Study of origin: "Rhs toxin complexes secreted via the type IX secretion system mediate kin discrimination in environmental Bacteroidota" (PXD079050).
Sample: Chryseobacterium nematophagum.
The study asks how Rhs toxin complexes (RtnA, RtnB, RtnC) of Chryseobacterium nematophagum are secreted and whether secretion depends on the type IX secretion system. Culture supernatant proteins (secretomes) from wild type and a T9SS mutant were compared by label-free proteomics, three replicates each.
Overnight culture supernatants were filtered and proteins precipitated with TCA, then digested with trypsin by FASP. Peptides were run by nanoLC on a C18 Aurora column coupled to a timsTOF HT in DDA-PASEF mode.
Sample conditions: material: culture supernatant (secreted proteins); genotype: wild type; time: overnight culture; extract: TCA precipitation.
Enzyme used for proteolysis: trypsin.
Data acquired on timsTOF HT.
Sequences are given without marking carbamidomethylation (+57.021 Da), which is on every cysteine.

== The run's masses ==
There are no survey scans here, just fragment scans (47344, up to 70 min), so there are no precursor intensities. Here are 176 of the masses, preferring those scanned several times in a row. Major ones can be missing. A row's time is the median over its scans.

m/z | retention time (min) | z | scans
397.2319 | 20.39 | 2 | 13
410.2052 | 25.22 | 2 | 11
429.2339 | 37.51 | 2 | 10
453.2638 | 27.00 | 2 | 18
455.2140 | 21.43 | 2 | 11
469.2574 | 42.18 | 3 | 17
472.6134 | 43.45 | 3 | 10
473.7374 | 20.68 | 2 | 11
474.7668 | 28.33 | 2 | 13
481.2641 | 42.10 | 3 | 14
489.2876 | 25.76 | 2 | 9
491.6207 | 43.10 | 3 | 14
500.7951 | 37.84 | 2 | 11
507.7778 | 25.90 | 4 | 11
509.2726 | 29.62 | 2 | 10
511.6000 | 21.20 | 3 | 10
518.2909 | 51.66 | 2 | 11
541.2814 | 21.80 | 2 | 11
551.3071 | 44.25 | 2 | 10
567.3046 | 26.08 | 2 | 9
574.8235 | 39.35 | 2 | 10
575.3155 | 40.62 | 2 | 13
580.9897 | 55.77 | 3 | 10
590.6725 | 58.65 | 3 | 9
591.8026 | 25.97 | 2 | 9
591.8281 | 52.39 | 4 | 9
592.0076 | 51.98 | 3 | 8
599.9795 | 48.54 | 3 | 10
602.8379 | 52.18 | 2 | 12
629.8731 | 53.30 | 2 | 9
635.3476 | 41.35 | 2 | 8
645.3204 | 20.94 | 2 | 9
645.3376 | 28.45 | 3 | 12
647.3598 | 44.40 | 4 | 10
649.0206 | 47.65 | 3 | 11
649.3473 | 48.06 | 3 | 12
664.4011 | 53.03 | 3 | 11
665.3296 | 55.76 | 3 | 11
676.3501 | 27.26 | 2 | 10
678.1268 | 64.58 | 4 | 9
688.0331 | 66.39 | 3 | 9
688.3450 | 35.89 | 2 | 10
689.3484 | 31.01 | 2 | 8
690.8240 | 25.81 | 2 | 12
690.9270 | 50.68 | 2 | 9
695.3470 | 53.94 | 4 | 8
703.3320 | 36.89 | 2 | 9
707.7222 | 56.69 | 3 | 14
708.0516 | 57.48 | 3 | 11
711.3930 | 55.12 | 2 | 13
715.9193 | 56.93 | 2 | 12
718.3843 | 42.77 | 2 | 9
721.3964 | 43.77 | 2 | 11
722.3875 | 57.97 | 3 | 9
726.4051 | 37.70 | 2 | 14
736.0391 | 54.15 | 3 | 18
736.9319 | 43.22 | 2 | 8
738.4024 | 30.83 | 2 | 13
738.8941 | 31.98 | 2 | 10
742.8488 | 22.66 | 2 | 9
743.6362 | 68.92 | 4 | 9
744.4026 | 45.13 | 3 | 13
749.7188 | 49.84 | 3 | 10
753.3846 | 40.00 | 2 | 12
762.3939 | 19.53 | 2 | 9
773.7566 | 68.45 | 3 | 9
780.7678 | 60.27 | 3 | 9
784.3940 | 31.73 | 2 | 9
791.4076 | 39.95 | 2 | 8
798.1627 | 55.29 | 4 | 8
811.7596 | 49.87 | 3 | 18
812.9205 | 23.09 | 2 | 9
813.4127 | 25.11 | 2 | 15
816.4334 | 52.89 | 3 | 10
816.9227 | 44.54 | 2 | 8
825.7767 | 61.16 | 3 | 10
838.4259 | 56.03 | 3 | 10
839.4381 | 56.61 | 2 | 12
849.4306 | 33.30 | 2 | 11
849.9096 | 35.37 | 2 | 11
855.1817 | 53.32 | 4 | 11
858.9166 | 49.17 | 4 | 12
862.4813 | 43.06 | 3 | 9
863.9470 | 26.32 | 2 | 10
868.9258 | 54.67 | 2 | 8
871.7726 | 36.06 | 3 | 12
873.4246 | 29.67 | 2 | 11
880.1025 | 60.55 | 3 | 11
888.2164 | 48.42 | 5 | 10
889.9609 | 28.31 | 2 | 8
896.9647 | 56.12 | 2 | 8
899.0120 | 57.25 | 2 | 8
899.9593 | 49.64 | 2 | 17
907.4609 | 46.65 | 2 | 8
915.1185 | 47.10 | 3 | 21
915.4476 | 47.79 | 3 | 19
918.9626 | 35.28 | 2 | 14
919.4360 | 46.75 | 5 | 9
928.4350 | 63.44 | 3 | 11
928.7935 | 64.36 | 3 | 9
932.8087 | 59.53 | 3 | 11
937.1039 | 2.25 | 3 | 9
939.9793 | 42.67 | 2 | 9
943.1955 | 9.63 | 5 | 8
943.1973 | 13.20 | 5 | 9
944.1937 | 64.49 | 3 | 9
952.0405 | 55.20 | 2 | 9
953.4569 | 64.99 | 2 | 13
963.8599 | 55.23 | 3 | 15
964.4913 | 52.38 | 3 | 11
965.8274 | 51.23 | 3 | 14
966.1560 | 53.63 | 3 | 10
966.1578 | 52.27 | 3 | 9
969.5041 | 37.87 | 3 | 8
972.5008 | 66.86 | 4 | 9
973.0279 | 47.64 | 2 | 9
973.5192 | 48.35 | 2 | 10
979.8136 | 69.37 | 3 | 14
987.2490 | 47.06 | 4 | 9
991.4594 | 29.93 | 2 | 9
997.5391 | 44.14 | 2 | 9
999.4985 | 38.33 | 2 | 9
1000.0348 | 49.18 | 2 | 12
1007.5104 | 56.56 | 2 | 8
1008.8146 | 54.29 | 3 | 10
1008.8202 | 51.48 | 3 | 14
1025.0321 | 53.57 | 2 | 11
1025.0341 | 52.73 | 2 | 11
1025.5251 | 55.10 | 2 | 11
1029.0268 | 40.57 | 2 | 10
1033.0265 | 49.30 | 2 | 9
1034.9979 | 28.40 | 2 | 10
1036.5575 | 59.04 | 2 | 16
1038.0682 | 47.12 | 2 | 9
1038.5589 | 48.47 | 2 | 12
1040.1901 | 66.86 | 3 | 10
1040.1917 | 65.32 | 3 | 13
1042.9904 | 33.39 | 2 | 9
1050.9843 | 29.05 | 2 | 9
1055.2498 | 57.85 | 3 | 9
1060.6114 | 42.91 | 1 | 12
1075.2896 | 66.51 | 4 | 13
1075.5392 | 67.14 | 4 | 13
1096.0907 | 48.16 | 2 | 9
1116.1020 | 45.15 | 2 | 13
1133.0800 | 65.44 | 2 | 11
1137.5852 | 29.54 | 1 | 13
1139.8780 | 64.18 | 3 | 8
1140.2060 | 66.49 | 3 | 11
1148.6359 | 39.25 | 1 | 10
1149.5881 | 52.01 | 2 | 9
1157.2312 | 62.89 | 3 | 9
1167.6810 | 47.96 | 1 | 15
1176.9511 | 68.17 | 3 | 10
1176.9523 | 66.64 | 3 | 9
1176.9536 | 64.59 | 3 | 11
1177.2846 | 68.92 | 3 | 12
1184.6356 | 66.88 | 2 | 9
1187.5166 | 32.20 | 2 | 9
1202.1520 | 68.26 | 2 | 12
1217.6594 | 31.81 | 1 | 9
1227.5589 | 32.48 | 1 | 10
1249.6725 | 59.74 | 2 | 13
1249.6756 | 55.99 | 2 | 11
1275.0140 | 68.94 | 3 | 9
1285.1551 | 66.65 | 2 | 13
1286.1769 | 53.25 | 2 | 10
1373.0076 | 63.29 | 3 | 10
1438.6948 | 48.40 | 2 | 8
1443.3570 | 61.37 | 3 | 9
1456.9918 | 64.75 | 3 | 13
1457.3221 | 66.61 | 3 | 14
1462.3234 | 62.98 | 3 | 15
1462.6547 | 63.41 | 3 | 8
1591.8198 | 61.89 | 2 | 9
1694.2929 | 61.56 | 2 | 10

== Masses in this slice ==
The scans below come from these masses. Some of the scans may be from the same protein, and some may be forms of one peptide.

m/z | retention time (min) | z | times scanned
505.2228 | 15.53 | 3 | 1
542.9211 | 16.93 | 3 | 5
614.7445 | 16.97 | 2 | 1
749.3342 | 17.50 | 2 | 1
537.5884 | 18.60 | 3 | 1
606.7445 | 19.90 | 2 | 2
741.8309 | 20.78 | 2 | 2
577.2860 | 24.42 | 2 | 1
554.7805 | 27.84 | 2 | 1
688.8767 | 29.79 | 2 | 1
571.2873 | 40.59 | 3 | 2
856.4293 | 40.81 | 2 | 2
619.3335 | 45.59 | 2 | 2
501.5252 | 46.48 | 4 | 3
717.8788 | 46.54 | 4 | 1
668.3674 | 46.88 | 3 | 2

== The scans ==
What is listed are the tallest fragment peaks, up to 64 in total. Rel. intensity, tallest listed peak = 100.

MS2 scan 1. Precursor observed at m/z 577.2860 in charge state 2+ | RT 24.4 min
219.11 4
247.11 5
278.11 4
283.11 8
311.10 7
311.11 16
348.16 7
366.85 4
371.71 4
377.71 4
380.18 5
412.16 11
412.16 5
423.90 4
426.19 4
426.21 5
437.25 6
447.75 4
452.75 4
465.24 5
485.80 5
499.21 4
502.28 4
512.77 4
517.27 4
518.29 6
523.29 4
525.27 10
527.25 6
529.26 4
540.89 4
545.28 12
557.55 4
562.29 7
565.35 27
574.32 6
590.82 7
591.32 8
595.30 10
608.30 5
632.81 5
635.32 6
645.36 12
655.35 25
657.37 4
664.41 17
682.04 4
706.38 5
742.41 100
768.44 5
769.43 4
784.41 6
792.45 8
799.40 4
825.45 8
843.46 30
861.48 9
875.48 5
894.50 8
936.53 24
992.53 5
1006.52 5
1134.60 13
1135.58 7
Peptide call: M(+15.99)YTPAAADVAK
Posterior probability: 99%
From: Elongation factor Ts (tsf, A0A3M7L7Q4)
Peaks accounted for: 247.11 = b2-CH4SO, 283.11 = a2, 311.11 = b2, 348.16 = b3-CH4SO, 371.71 = y8++, 412.16 = b3, 525.27 = PAAADV internal, 545.28 = p-CH4SO++, 574.32 = y6, 645.36 = y7, 742.41 = y8, 825.45 = y9-H2O, 843.46 = y9, 1006.52 = y10

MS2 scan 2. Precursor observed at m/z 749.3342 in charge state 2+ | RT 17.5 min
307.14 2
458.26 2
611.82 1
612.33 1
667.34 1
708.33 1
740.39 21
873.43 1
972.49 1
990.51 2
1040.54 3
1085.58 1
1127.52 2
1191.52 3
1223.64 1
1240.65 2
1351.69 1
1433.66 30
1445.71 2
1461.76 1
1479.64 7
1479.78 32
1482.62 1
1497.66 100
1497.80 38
Peptide call: LRNQTGAGMM(+15.99)DCK
Posterior probability: 40%
Next best: LRNQTGAGM(+15.99)MDCK - 20%
From: Elongation factor Ts (tsf, A0A3M7L7Q4), if the peptide is right
Fragments explained for the leading candidate: 307.14 = y2, 1127.52 = b11-CH4SO, 1191.52 = b11, 1497.66 = p

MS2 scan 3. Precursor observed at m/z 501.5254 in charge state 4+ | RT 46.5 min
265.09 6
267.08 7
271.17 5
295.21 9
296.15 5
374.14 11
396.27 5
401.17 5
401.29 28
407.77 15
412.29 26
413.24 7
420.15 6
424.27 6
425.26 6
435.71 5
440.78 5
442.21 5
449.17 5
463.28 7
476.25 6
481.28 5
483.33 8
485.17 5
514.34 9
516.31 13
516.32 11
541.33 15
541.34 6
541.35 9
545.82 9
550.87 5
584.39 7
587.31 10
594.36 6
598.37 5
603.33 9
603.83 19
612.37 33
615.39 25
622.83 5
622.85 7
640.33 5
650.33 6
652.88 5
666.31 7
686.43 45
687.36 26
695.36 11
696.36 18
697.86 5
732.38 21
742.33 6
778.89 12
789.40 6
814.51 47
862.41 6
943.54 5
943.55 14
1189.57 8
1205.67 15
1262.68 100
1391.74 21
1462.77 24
Peptide call: KALVEAEGDFEKAVDILR
Posterior probability: 99%
From: Elongation factor Ts (tsf, A0A3M7L7Q4)
Peaks accounted for: 271.17 = b5++, 295.21 = b3-H2O, 401.29 = y3, 407.77 = y7++, 412.29 = b4, 413.24 = ALVE internal, 449.17 = EGDF internal, 463.28 = y8-H2O++, 476.25 = FEKA internal, 516.31 = y4, 541.34 = b5, 545.82 = y9++, 594.36 = b6-H2O, 603.33 = y10++, 612.37 = b6, 615.39 = y5, 622.83 = y11-H2O++, 650.33 = b12-H2O++, 686.43 = y6, 687.36 = y12-H2O++, 696.36 = y12++, 814.51 = y7, 943.55 = y8, 1189.57 = b11, 1205.67 = y10, 1262.68 = y11, 1391.74 = y12, 1462.77 = y13

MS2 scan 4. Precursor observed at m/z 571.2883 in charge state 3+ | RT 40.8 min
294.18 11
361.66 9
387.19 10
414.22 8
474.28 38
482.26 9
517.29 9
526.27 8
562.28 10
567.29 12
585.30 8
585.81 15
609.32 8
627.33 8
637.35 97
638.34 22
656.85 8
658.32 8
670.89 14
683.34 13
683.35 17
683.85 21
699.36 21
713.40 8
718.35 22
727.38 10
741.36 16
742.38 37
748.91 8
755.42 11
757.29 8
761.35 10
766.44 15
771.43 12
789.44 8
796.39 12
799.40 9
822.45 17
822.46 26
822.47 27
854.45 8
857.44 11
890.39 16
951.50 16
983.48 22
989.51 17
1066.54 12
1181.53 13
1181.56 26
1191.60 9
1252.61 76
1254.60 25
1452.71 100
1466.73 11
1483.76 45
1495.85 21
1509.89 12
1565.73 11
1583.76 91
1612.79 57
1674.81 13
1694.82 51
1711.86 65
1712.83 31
Peptide call: VESLDGKEINFADFK
Posterior probability: 99%
From: Glutathione peroxidase (D1632_11630, A0A3M7L8D3)
Peaks accounted for: 294.18 = y2, 741.36 = y6, 742.38 = y13++, 854.45 = y7, 983.48 = y8, 1466.73 = y13-NH3, 1483.76 = y13, 1565.73 = b14, 1612.79 = y14, 1711.86 = p

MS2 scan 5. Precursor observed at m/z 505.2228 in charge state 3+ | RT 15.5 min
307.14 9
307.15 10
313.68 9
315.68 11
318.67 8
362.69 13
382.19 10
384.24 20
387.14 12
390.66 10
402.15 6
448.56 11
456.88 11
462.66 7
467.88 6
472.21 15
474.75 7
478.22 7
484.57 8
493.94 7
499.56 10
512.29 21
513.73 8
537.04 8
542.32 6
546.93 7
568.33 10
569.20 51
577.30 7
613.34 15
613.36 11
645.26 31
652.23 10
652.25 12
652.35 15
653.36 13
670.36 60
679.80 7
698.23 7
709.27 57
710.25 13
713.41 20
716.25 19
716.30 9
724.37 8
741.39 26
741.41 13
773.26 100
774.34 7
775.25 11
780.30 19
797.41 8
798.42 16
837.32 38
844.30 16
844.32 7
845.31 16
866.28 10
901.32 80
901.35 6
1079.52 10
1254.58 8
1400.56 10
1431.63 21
Peptide call: LRNQTGAGM(+15.99)M(+15.99)DCK
Posterior probability: 99%
From: Elongation factor Ts (tsf, A0A3M7L7Q4)
Peaks accounted for: 307.15 = y2, 362.69 = b7-NH3++, 384.24 = b3, 387.14 = y6++, 512.29 = b4, 569.20 = y4, 613.34 = b5, 652.25 = y5-CH4SO, 652.35 = b6-H2O, 670.36 = b6, 698.23 = y5-H2O, 709.27 = y6-CH4SO, 713.41 = a7, 716.25 = y5, 724.37 = b7-NH3, 741.39 = b7, 773.26 = y6, 780.30 = y7-CH4SO, 798.42 = b8, 837.32 = y8-CH4SO, 844.30 = y7, 845.31 = y7 M+1, 901.32 = y8, 1400.56 = y12

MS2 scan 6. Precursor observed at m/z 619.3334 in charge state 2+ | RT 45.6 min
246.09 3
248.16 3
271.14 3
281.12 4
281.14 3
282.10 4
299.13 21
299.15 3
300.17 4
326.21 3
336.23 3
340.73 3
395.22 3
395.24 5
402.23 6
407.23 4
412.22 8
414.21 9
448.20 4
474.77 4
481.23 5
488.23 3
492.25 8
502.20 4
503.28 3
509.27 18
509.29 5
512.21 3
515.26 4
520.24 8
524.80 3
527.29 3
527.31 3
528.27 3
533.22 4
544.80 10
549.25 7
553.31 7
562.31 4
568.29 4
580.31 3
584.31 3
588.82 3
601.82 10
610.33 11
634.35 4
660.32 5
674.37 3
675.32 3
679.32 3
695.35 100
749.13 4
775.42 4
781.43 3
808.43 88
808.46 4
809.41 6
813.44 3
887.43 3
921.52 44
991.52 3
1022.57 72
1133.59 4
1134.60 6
Peptide call: NTTILWNFTK
Posterior probability: 99%
From: Glutathione peroxidase (D1632_11630, A0A3M7L8D3)
Peaks accounted for: 248.16 = y2, 299.13 = b3-H2O, 395.24 = y3, 412.22 = b4-H2O, 414.21 = LWN internal, 448.20 = WNF internal, 492.25 = y4-NH3, 503.28 = y8-NH3++, 509.27 = y4, 549.25 = WNFT internal, 553.31 = y9-H2O++, 562.31 = y9++, 610.33 = p-H2O++, 695.35 = y5, 808.43 = y6, 921.52 = y7, 1022.57 = y8

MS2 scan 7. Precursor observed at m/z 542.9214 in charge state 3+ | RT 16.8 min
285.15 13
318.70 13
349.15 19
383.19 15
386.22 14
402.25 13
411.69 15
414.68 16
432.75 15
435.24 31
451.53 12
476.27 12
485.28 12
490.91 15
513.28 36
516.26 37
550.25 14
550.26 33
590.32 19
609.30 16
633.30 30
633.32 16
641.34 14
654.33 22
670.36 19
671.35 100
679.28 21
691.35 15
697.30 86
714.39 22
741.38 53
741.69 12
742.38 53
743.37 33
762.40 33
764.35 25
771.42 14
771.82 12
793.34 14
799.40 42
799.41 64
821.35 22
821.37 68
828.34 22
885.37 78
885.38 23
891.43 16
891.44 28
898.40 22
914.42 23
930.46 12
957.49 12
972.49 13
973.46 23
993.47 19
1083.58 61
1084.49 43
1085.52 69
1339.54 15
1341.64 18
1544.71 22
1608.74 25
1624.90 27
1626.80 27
Peptide call: LRNQ(+0.98)TGAGMM(+15.99)DCKK
Posterior probability: 55%
Next best: LRN(+0.98)QTGAGMM(+15.99)DCKK - 40%
From: Elongation factor Ts (tsf, A0A3M7L7Q4)
Fragments explained for the leading candidate: 349.15 = y5++, 414.68 = y6++, 435.24 = y3, 513.28 = b4, 550.26 = y4, 633.30 = y5-CH4SO, 654.33 = b6-NH3, 671.35 = b6, 679.28 = y12++, 697.30 = y5, 714.39 = a7, 742.38 = b7, 799.41 = b8, 821.37 = y7-CH4SO, 828.34 = y6, 885.37 = y7, 930.46 = b9, 1339.54 = y12-H2O

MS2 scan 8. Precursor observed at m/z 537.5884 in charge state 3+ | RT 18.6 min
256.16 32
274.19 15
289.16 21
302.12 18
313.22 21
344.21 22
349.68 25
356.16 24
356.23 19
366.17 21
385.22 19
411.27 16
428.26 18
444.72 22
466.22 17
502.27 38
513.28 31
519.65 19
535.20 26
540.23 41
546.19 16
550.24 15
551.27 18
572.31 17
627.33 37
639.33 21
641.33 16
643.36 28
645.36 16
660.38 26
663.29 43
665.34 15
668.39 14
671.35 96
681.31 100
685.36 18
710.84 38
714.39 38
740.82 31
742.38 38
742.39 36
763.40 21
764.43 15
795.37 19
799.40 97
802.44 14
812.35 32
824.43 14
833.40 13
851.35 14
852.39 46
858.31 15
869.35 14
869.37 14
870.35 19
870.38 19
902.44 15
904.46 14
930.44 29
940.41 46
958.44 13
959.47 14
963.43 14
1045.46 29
Peptide call: LRN(+0.98)QTGAGMMDCKK
Posterior probability: 65%
Next best: LRNQ(+0.98)TGAGMMDCKK - 20%
From: Elongation factor Ts (tsf, A0A3M7L7Q4)
Fragments explained for the leading candidate: 385.22 = b3, 513.28 = b4, 663.29 = y5-H2O, 671.35 = b6, 681.31 = y5, 714.39 = a7, 740.82 = y13-NH3++, 742.38 = b7, 799.40 = b8, 812.35 = y6, 851.35 = y7-H2O, 869.37 = y7, 930.44 = b9, 940.41 = y8

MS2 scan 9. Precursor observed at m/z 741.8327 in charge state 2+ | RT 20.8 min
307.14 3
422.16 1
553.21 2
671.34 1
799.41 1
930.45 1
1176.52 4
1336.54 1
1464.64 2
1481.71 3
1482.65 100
Peptide call: LRNQ(+0.98)TGAGMMDCK
Posterior probability: 45%
Next best: LRN(+0.98)QTGAGMMDCK - 40%
From: Elongation factor Ts (tsf, A0A3M7L7Q4)
Fragments explained for the leading candidate: 307.14 = y2, 553.21 = y4, 671.34 = b6, 799.41 = b8, 930.45 = b9, 1176.52 = b11, 1336.54 = b12, 1482.65 = p

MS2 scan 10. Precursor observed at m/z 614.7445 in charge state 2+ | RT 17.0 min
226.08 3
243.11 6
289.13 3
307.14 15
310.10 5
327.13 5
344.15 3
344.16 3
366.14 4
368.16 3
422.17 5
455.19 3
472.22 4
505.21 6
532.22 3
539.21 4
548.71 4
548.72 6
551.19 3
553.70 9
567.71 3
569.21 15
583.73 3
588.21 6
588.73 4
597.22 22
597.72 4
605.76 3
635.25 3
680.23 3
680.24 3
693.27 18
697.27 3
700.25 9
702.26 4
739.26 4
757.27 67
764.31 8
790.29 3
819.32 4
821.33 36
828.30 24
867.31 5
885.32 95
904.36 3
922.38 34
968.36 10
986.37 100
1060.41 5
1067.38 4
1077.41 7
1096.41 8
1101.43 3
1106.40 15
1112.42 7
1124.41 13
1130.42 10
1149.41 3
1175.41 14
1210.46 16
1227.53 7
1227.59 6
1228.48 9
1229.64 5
Peptide call: NQTGAGMM(+15.99)DCK
Posterior probability: 98%
From: Elongation factor Ts (tsf, A0A3M7L7Q4)
Peaks accounted for: 226.08 = b2-NH3, 243.11 = b2, 289.13 = y2-H2O, 307.14 = y2, 327.13 = b3-NH3, 344.15 = b3, 422.17 = y3, 455.19 = b5-NH3, 472.22 = b5, 505.21 = y4-CH4SO, 548.72 = y10-H2O++, 551.19 = y4-H2O, 569.21 = y4, 693.27 = y6-CH4SO, 700.25 = y5, 739.26 = y6-H2O, 757.27 = y6, 764.31 = y7-CH4SO, 790.29 = b8-NH3, 821.33 = y8-CH4SO, 828.30 = y7, 867.31 = y8-H2O, 885.32 = y8, 922.38 = y9-CH4SO, 968.36 = y9-H2O, 986.37 = y9, 1096.41 = y10-H2O

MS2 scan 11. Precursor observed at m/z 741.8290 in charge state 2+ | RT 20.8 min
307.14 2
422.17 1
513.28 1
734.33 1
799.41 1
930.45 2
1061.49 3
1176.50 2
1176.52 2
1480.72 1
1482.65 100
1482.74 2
Peptide call: LRNQ(+0.98)TGAGMMDCK
Posterior probability: 50%
Next best: LRN(+0.98)QTGAGMMDCK - 35%
From: Elongation factor Ts (tsf, A0A3M7L7Q4)
Fragments explained for the leading candidate: 307.14 = y2, 422.17 = y3, 513.28 = b4, 799.41 = b8, 930.45 = b9, 1061.49 = b10, 1176.52 = b11, 1482.65 = p

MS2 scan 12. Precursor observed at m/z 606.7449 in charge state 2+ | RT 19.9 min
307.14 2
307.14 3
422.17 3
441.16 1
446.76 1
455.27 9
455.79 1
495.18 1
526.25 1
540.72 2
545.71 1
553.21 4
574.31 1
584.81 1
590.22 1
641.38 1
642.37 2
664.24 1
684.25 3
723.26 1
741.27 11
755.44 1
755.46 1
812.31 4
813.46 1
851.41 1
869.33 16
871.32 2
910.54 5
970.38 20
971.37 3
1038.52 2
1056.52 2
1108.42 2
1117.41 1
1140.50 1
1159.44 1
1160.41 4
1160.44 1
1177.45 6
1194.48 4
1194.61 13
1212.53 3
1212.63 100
Compared with scan 10, this peptide measures about 16.00 Da lighter. Shared peaks include scan 10's y2 and y3. Shifted by that mass: that scan's y4 to 553.21, y5 to 684.25, y6 to 741.27, y7 to 812.31, y8 to 869.33.
Peptide call: NQTGAGMMDCK
Posterior probability: 99%
From: Elongation factor Ts (tsf, A0A3M7L7Q4)
Peaks accounted for: 307.14 = y2, 422.17 = y3, 540.72 = y10-H2O++, 553.21 = y4, 684.25 = y5, 723.26 = y6-H2O, 741.27 = y6, 812.31 = y7, 869.33 = y8, 970.38 = y9

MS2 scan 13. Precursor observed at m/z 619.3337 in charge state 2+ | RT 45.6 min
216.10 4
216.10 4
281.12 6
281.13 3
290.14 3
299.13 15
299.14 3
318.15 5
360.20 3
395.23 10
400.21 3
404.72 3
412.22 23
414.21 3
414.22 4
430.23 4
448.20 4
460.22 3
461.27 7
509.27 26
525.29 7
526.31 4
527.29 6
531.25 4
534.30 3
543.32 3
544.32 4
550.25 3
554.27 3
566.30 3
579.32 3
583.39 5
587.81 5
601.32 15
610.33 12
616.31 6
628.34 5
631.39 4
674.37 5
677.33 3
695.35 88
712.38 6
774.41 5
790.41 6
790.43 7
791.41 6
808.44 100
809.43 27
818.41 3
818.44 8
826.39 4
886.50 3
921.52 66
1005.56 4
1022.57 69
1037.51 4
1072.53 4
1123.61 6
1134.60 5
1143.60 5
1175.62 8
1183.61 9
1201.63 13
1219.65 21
The same precursor as scan 6 and at about the same time. The peaks in common include scan 6's y3, y4, y5, y6, y7 and y8.
Peptide call: NTTILWNFTK
Posterior probability: 99%
From: Glutathione peroxidase (D1632_11630, A0A3M7L8D3)
Peaks accounted for: 216.10 = b2, 299.13 = b3-H2O, 395.23 = y3, 404.72 = y6++, 412.22 = b4-H2O, 430.23 = b4, 448.20 = WNF internal, 461.27 = y7++, 509.27 = y4, 543.32 = b5, 610.33 = p-H2O++, 677.33 = y5-H2O, 695.35 = y5, 712.38 = b6-NH3, 790.43 = y6-H2O, 791.41 = y6-NH3, 808.44 = y6, 921.52 = y7, 1005.56 = y8-NH3, 1022.57 = y8, 1123.61 = y9

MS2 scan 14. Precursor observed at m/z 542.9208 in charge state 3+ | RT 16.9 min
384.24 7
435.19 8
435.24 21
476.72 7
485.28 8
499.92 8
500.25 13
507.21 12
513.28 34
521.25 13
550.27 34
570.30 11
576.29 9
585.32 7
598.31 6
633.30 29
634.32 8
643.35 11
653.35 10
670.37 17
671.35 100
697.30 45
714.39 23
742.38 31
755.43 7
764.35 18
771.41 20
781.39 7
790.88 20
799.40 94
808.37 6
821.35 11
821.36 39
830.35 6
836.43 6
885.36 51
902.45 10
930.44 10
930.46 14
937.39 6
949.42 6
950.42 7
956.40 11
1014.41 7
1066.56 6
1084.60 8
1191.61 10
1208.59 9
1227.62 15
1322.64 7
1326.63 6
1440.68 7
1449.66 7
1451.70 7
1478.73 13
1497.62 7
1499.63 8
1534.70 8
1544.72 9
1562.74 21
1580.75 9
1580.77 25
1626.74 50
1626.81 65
Peptide call: LRNQ(+0.98)TGAGMM(+15.99)DCKK
Posterior probability: 80%
Next best: LRN(+0.98)QTGAGMM(+15.99)DCKK - 20%
From: Elongation factor Ts (tsf, A0A3M7L7Q4)
Fragments explained for the leading candidate: 384.24 = b3, 435.24 = y3, 485.28 = a4, 507.21 = y9++, 513.28 = b4, 550.27 = y4, 633.30 = y5-CH4SO, 643.35 = a6, 671.35 = b6, 697.30 = y5, 714.39 = a7, 742.38 = b7, 764.35 = y6-CH4SO, 771.41 = a8, 781.39 = b8-H2O, 799.40 = b8, 821.36 = y7-CH4SO, 885.36 = y7, 902.45 = a9, 930.44 = b9, 949.42 = y9-CH4SO, 950.42 = y9-CH4SO M+1, 956.40 = y8, 1449.66 = y13-CH4SO, 1626.74 = p

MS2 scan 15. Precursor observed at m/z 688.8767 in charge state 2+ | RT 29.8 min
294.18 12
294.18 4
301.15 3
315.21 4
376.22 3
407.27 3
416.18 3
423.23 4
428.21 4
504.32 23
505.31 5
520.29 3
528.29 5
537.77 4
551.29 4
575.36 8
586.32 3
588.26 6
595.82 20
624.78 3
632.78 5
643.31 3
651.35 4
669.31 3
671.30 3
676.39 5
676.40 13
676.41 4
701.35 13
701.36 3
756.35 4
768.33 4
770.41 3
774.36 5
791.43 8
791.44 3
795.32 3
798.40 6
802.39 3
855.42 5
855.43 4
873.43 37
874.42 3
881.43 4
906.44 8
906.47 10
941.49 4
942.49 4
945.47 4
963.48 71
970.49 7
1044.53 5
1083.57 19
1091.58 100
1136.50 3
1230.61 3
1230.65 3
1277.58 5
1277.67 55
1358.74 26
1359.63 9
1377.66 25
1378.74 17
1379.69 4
Peptide call: VSVKGDDTAPIFK
Posterior probability: 99%
From: Glutathione peroxidase (D1632_11630, A0A3M7L8D3)
Peaks accounted for: 294.18 = y2, 301.15 = KGD internal, 407.27 = y3, 428.21 = b9-H2O++, 504.32 = y4, 537.77 = y10-NH3++, 575.36 = y5, 586.32 = b6, 595.82 = y11++, 676.40 = y6, 701.35 = b7, 791.43 = y7, 802.39 = b8, 855.42 = b9-H2O, 873.43 = b9, 906.47 = y8, 942.49 = a10, 945.47 = y9-H2O, 963.48 = y9, 970.49 = b10, 1083.57 = b11, 1091.58 = y10, 1230.65 = b12, 1277.67 = y12

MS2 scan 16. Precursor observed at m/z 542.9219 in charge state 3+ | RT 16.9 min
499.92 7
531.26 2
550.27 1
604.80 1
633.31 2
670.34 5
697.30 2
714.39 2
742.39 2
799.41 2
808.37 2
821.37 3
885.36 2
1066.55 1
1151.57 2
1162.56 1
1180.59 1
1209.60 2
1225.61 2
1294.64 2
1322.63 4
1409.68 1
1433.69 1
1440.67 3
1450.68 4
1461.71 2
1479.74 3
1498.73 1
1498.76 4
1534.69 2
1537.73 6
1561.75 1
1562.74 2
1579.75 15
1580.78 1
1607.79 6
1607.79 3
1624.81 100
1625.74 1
Peptide call: LRNQ(+0.98)TGAGMM(+15.99)DCKK
Posterior probability: 40%
Next best: LRN(+0.98)QTGAGMM(+15.99)DCKK - 30%
From: Elongation factor Ts (tsf, A0A3M7L7Q4), if the peptide is right
Fragments explained for the leading candidate: 550.27 = y4, 633.31 = y5-CH4SO, 697.30 = y5, 714.39 = a7, 742.39 = b7, 799.41 = b8, 821.37 = y7-CH4SO, 885.36 = y7

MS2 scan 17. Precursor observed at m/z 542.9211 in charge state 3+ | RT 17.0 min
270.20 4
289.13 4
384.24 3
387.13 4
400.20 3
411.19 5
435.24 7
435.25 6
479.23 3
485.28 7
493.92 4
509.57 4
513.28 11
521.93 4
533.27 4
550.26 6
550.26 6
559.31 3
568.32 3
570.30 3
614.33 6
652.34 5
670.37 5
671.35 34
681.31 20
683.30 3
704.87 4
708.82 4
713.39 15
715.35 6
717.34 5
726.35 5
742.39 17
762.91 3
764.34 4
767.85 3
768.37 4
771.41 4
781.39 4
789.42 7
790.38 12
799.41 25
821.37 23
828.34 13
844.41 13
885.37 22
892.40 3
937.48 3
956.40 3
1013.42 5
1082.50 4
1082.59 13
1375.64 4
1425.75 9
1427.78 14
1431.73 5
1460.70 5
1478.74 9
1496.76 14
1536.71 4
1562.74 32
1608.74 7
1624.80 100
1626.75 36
Peptide call: LRNQ(+0.98)TGAGM(+15.99)MDCKK
Posterior probability: 65%
Next best: LRN(+0.98)QTGAGM(+15.99)MDCKK - 20%; LRNQ(+0.98)TGAGMM(+15.99)DCKK - 10%
From: Elongation factor Ts (tsf, A0A3M7L7Q4)
Fragments explained for the leading candidate: 270.20 = b2, 384.24 = b3, 400.20 = b8++, 435.24 = y3, 485.28 = a4, 513.28 = b4, 550.26 = y4, 614.33 = b5, 671.35 = b6, 681.31 = y5, 742.39 = b7, 764.34 = y6-CH4SO, 771.41 = a8, 781.39 = b8-H2O, 799.41 = b8, 821.37 = y7-CH4SO, 828.34 = y6, 885.37 = y7, 892.40 = y8-CH4SO, 956.40 = y8, 1013.42 = y9, 1626.75 = p

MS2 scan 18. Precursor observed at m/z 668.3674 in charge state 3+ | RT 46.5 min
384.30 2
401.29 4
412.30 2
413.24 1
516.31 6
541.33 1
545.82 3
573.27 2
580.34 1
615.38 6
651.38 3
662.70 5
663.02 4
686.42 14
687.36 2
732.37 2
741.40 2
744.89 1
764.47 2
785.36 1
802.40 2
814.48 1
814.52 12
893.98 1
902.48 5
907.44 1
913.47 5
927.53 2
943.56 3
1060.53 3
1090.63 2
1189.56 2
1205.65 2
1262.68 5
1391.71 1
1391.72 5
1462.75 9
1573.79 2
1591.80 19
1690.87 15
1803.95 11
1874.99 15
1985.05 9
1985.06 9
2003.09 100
The same neutral mass as scan 3, at another charge and at about the same time. Shared peaks include scan 3's y6, y7, y8, y9++, y10, y11, y12 and y13.
Peptide call: KALVEAEGDFEKAVDILR
Posterior probability: 99%
From: Elongation factor Ts (tsf, A0A3M7L7Q4)
Peaks accounted for: 384.30 = a4, 401.29 = y3, 412.30 = b4, 413.24 = ALVE internal, 516.31 = y4, 541.33 = b5, 545.82 = y9++, 615.38 = y5, 686.42 = y6, 687.36 = y12-H2O++, 814.52 = y7, 893.98 = y16-NH3++, 902.48 = y16++, 913.47 = b9, 943.56 = y8, 1060.53 = b10, 1090.63 = y9, 1189.56 = b11, 1205.65 = y10, 1262.68 = y11, 1391.71 = y12, 1462.75 = y13, 1573.79 = y14-H2O, 1591.80 = y14, 1690.87 = y15, 1803.95 = y16, 1874.99 = y17, 2003.09 = p

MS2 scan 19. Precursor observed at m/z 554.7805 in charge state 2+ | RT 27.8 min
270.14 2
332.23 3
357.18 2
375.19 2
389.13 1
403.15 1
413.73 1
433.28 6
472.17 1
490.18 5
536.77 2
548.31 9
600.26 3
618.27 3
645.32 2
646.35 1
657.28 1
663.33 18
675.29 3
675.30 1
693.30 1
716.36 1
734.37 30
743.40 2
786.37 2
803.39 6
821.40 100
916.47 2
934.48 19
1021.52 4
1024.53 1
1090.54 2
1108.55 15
Peptide call: SSLINAMMNK
Posterior probability: 75%
From: Probable GTP-binding protein EngB (engB, A0A3M7LDU2), if the peptide is right
Peaks accounted for: 270.14 = b3-H2O, 821.40 = y7, 934.48 = y8, 1021.52 = y9, 1108.55 = p

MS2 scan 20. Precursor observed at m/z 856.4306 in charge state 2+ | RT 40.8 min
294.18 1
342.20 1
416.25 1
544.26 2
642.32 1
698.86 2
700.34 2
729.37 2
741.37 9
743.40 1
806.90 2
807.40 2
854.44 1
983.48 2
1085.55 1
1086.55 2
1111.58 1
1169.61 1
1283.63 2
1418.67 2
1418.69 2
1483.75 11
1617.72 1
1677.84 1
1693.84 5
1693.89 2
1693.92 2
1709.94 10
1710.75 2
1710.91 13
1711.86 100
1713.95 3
Same neutral mass as scan 4, in a different charge state and at about the same time. Recurring here: that scan's y2, y6, y7, y8 and y13.
Peptide call: VESLDGKEINFADFK
Posterior probability: 99%
From: Glutathione peroxidase (D1632_11630, A0A3M7L8D3)
Peaks accounted for: 294.18 = y2, 544.26 = b5, 642.32 = y11++, 698.86 = y12++, 729.37 = b7, 741.37 = y6, 806.90 = y14++, 807.40 = y14++ M+1, 854.44 = y7, 983.48 = y8, 1085.55 = b10, 1111.58 = y9, 1283.63 = y11, 1418.69 = b13, 1483.75 = y13, 1711.86 = p

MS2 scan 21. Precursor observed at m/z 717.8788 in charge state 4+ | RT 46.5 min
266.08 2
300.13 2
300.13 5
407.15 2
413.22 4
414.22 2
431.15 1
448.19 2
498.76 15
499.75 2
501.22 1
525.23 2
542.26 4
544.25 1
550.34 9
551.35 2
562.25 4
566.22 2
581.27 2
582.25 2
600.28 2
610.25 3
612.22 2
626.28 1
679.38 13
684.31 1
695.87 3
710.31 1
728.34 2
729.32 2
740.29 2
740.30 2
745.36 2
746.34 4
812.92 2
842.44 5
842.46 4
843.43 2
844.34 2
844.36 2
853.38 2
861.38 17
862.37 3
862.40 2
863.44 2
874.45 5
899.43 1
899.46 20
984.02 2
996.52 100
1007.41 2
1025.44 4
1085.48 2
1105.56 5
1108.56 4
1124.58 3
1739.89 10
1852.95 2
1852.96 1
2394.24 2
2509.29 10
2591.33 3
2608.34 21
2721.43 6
Peptide call: FLVDENGKLIDSFVSTTKPTDEAITK
Posterior probability: 90%
From: Glutathione peroxidase (D1632_11630, A0A3M7L8D3)
Peaks accounted for: 695.87 = y13++, 812.92 = y15++, 874.45 = y8, 1124.58 = y21-NH3++, 1739.89 = y16, 1852.95 = y17, 2394.24 = y22, 2509.29 = y23, 2591.33 = y24-NH3, 2608.34 = y24, 2721.43 = y25

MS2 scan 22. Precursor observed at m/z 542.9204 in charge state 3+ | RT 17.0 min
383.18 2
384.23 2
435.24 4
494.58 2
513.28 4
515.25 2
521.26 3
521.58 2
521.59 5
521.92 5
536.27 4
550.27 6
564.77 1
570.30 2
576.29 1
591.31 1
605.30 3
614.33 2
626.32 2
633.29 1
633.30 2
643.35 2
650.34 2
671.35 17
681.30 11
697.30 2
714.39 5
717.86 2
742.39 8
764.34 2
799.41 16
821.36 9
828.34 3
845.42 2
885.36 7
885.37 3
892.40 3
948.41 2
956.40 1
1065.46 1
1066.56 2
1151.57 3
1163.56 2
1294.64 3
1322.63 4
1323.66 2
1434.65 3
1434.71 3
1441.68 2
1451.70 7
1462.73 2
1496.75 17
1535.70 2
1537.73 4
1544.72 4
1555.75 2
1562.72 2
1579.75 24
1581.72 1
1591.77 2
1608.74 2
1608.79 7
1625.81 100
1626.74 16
Peptide call: LRNQ(+0.98)TGAGMM(+15.99)DCKK
Posterior probability: 60%
Next best: LRNQ(+0.98)TGAGM(+15.99)MDCKK - 35%
From: Elongation factor Ts (tsf, A0A3M7L7Q4)
Fragments explained for the leading candidate: 384.23 = b3, 435.24 = y3, 513.28 = b4, 521.59 = p-CH4SO+++, 521.92 = p-CH4SO+++ M+1, 550.27 = y4, 614.33 = b5, 633.30 = y5-CH4SO, 671.35 = b6, 697.30 = y5, 714.39 = a7, 742.39 = b7, 764.34 = y6-CH4SO, 799.41 = b8, 821.36 = y7-CH4SO, 828.34 = y6, 885.36 = y7, 892.40 = y8-CH4SO, 956.40 = y8, 1626.74 = p

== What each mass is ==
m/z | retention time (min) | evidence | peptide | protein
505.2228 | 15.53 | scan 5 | LRNQTGAGM(+15.99)M(+15.99)DCK | tsf
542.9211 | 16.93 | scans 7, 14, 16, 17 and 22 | LRNQ(+0.98)TGAGMM(+15.99)DCKK (site uncertain) | tsf
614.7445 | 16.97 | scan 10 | NQTGAGMM(+15.99)DCK | tsf
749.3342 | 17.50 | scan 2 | LRNQTGAGMM(+15.99)DCK (only a guess) | tsf, if the peptide is right
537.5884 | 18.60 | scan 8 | LRN(+0.98)QTGAGMMDCKK (site uncertain) | tsf
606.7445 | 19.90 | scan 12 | NQTGAGMMDCK | tsf
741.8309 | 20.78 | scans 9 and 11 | LRNQ(+0.98)TGAGMMDCK (site uncertain) | tsf
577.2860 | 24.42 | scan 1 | M(+15.99)YTPAAADVAK | tsf
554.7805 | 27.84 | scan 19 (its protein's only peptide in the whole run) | SSLINAMMNK (uncertain) | engB, if the peptide is right (rests on one peptide)
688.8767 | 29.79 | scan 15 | VSVKGDDTAPIFK | Glutathione peroxidase (A0A3M7L8D3)
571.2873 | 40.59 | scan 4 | VESLDGKEINFADFK | Glutathione peroxidase (A0A3M7L8D3)
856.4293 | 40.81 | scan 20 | VESLDGKEINFADFK | Glutathione peroxidase (A0A3M7L8D3)
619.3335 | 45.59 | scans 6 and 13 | NTTILWNFTK | Glutathione peroxidase (A0A3M7L8D3)
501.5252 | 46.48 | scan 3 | KALVEAEGDFEKAVDILR | tsf
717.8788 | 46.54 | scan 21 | FLVDENGKLIDSFVSTTKPTDEAITK | Glutathione peroxidase (A0A3M7L8D3)
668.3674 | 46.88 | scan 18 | KALVEAEGDFEKAVDILR | tsf

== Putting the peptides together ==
- Scans 1, 3, 5, 7, 8, 9, 10, 11, 12, 14, 17, 18 and 22: 5 peptides of Elongation factor Ts (tsf, A0A3M7L7Q4). These scans cover residues 1-42 of its 273 residues. Scans 2 and 16 may belong here too.
- Scans 4, 6, 13, 15, 20 and 21: 4 peptides of Glutathione peroxidase (D1632_11630, A0A3M7L8D3). These scans cover residues 43-57, 129-141 and 153-188 of its 191 residues.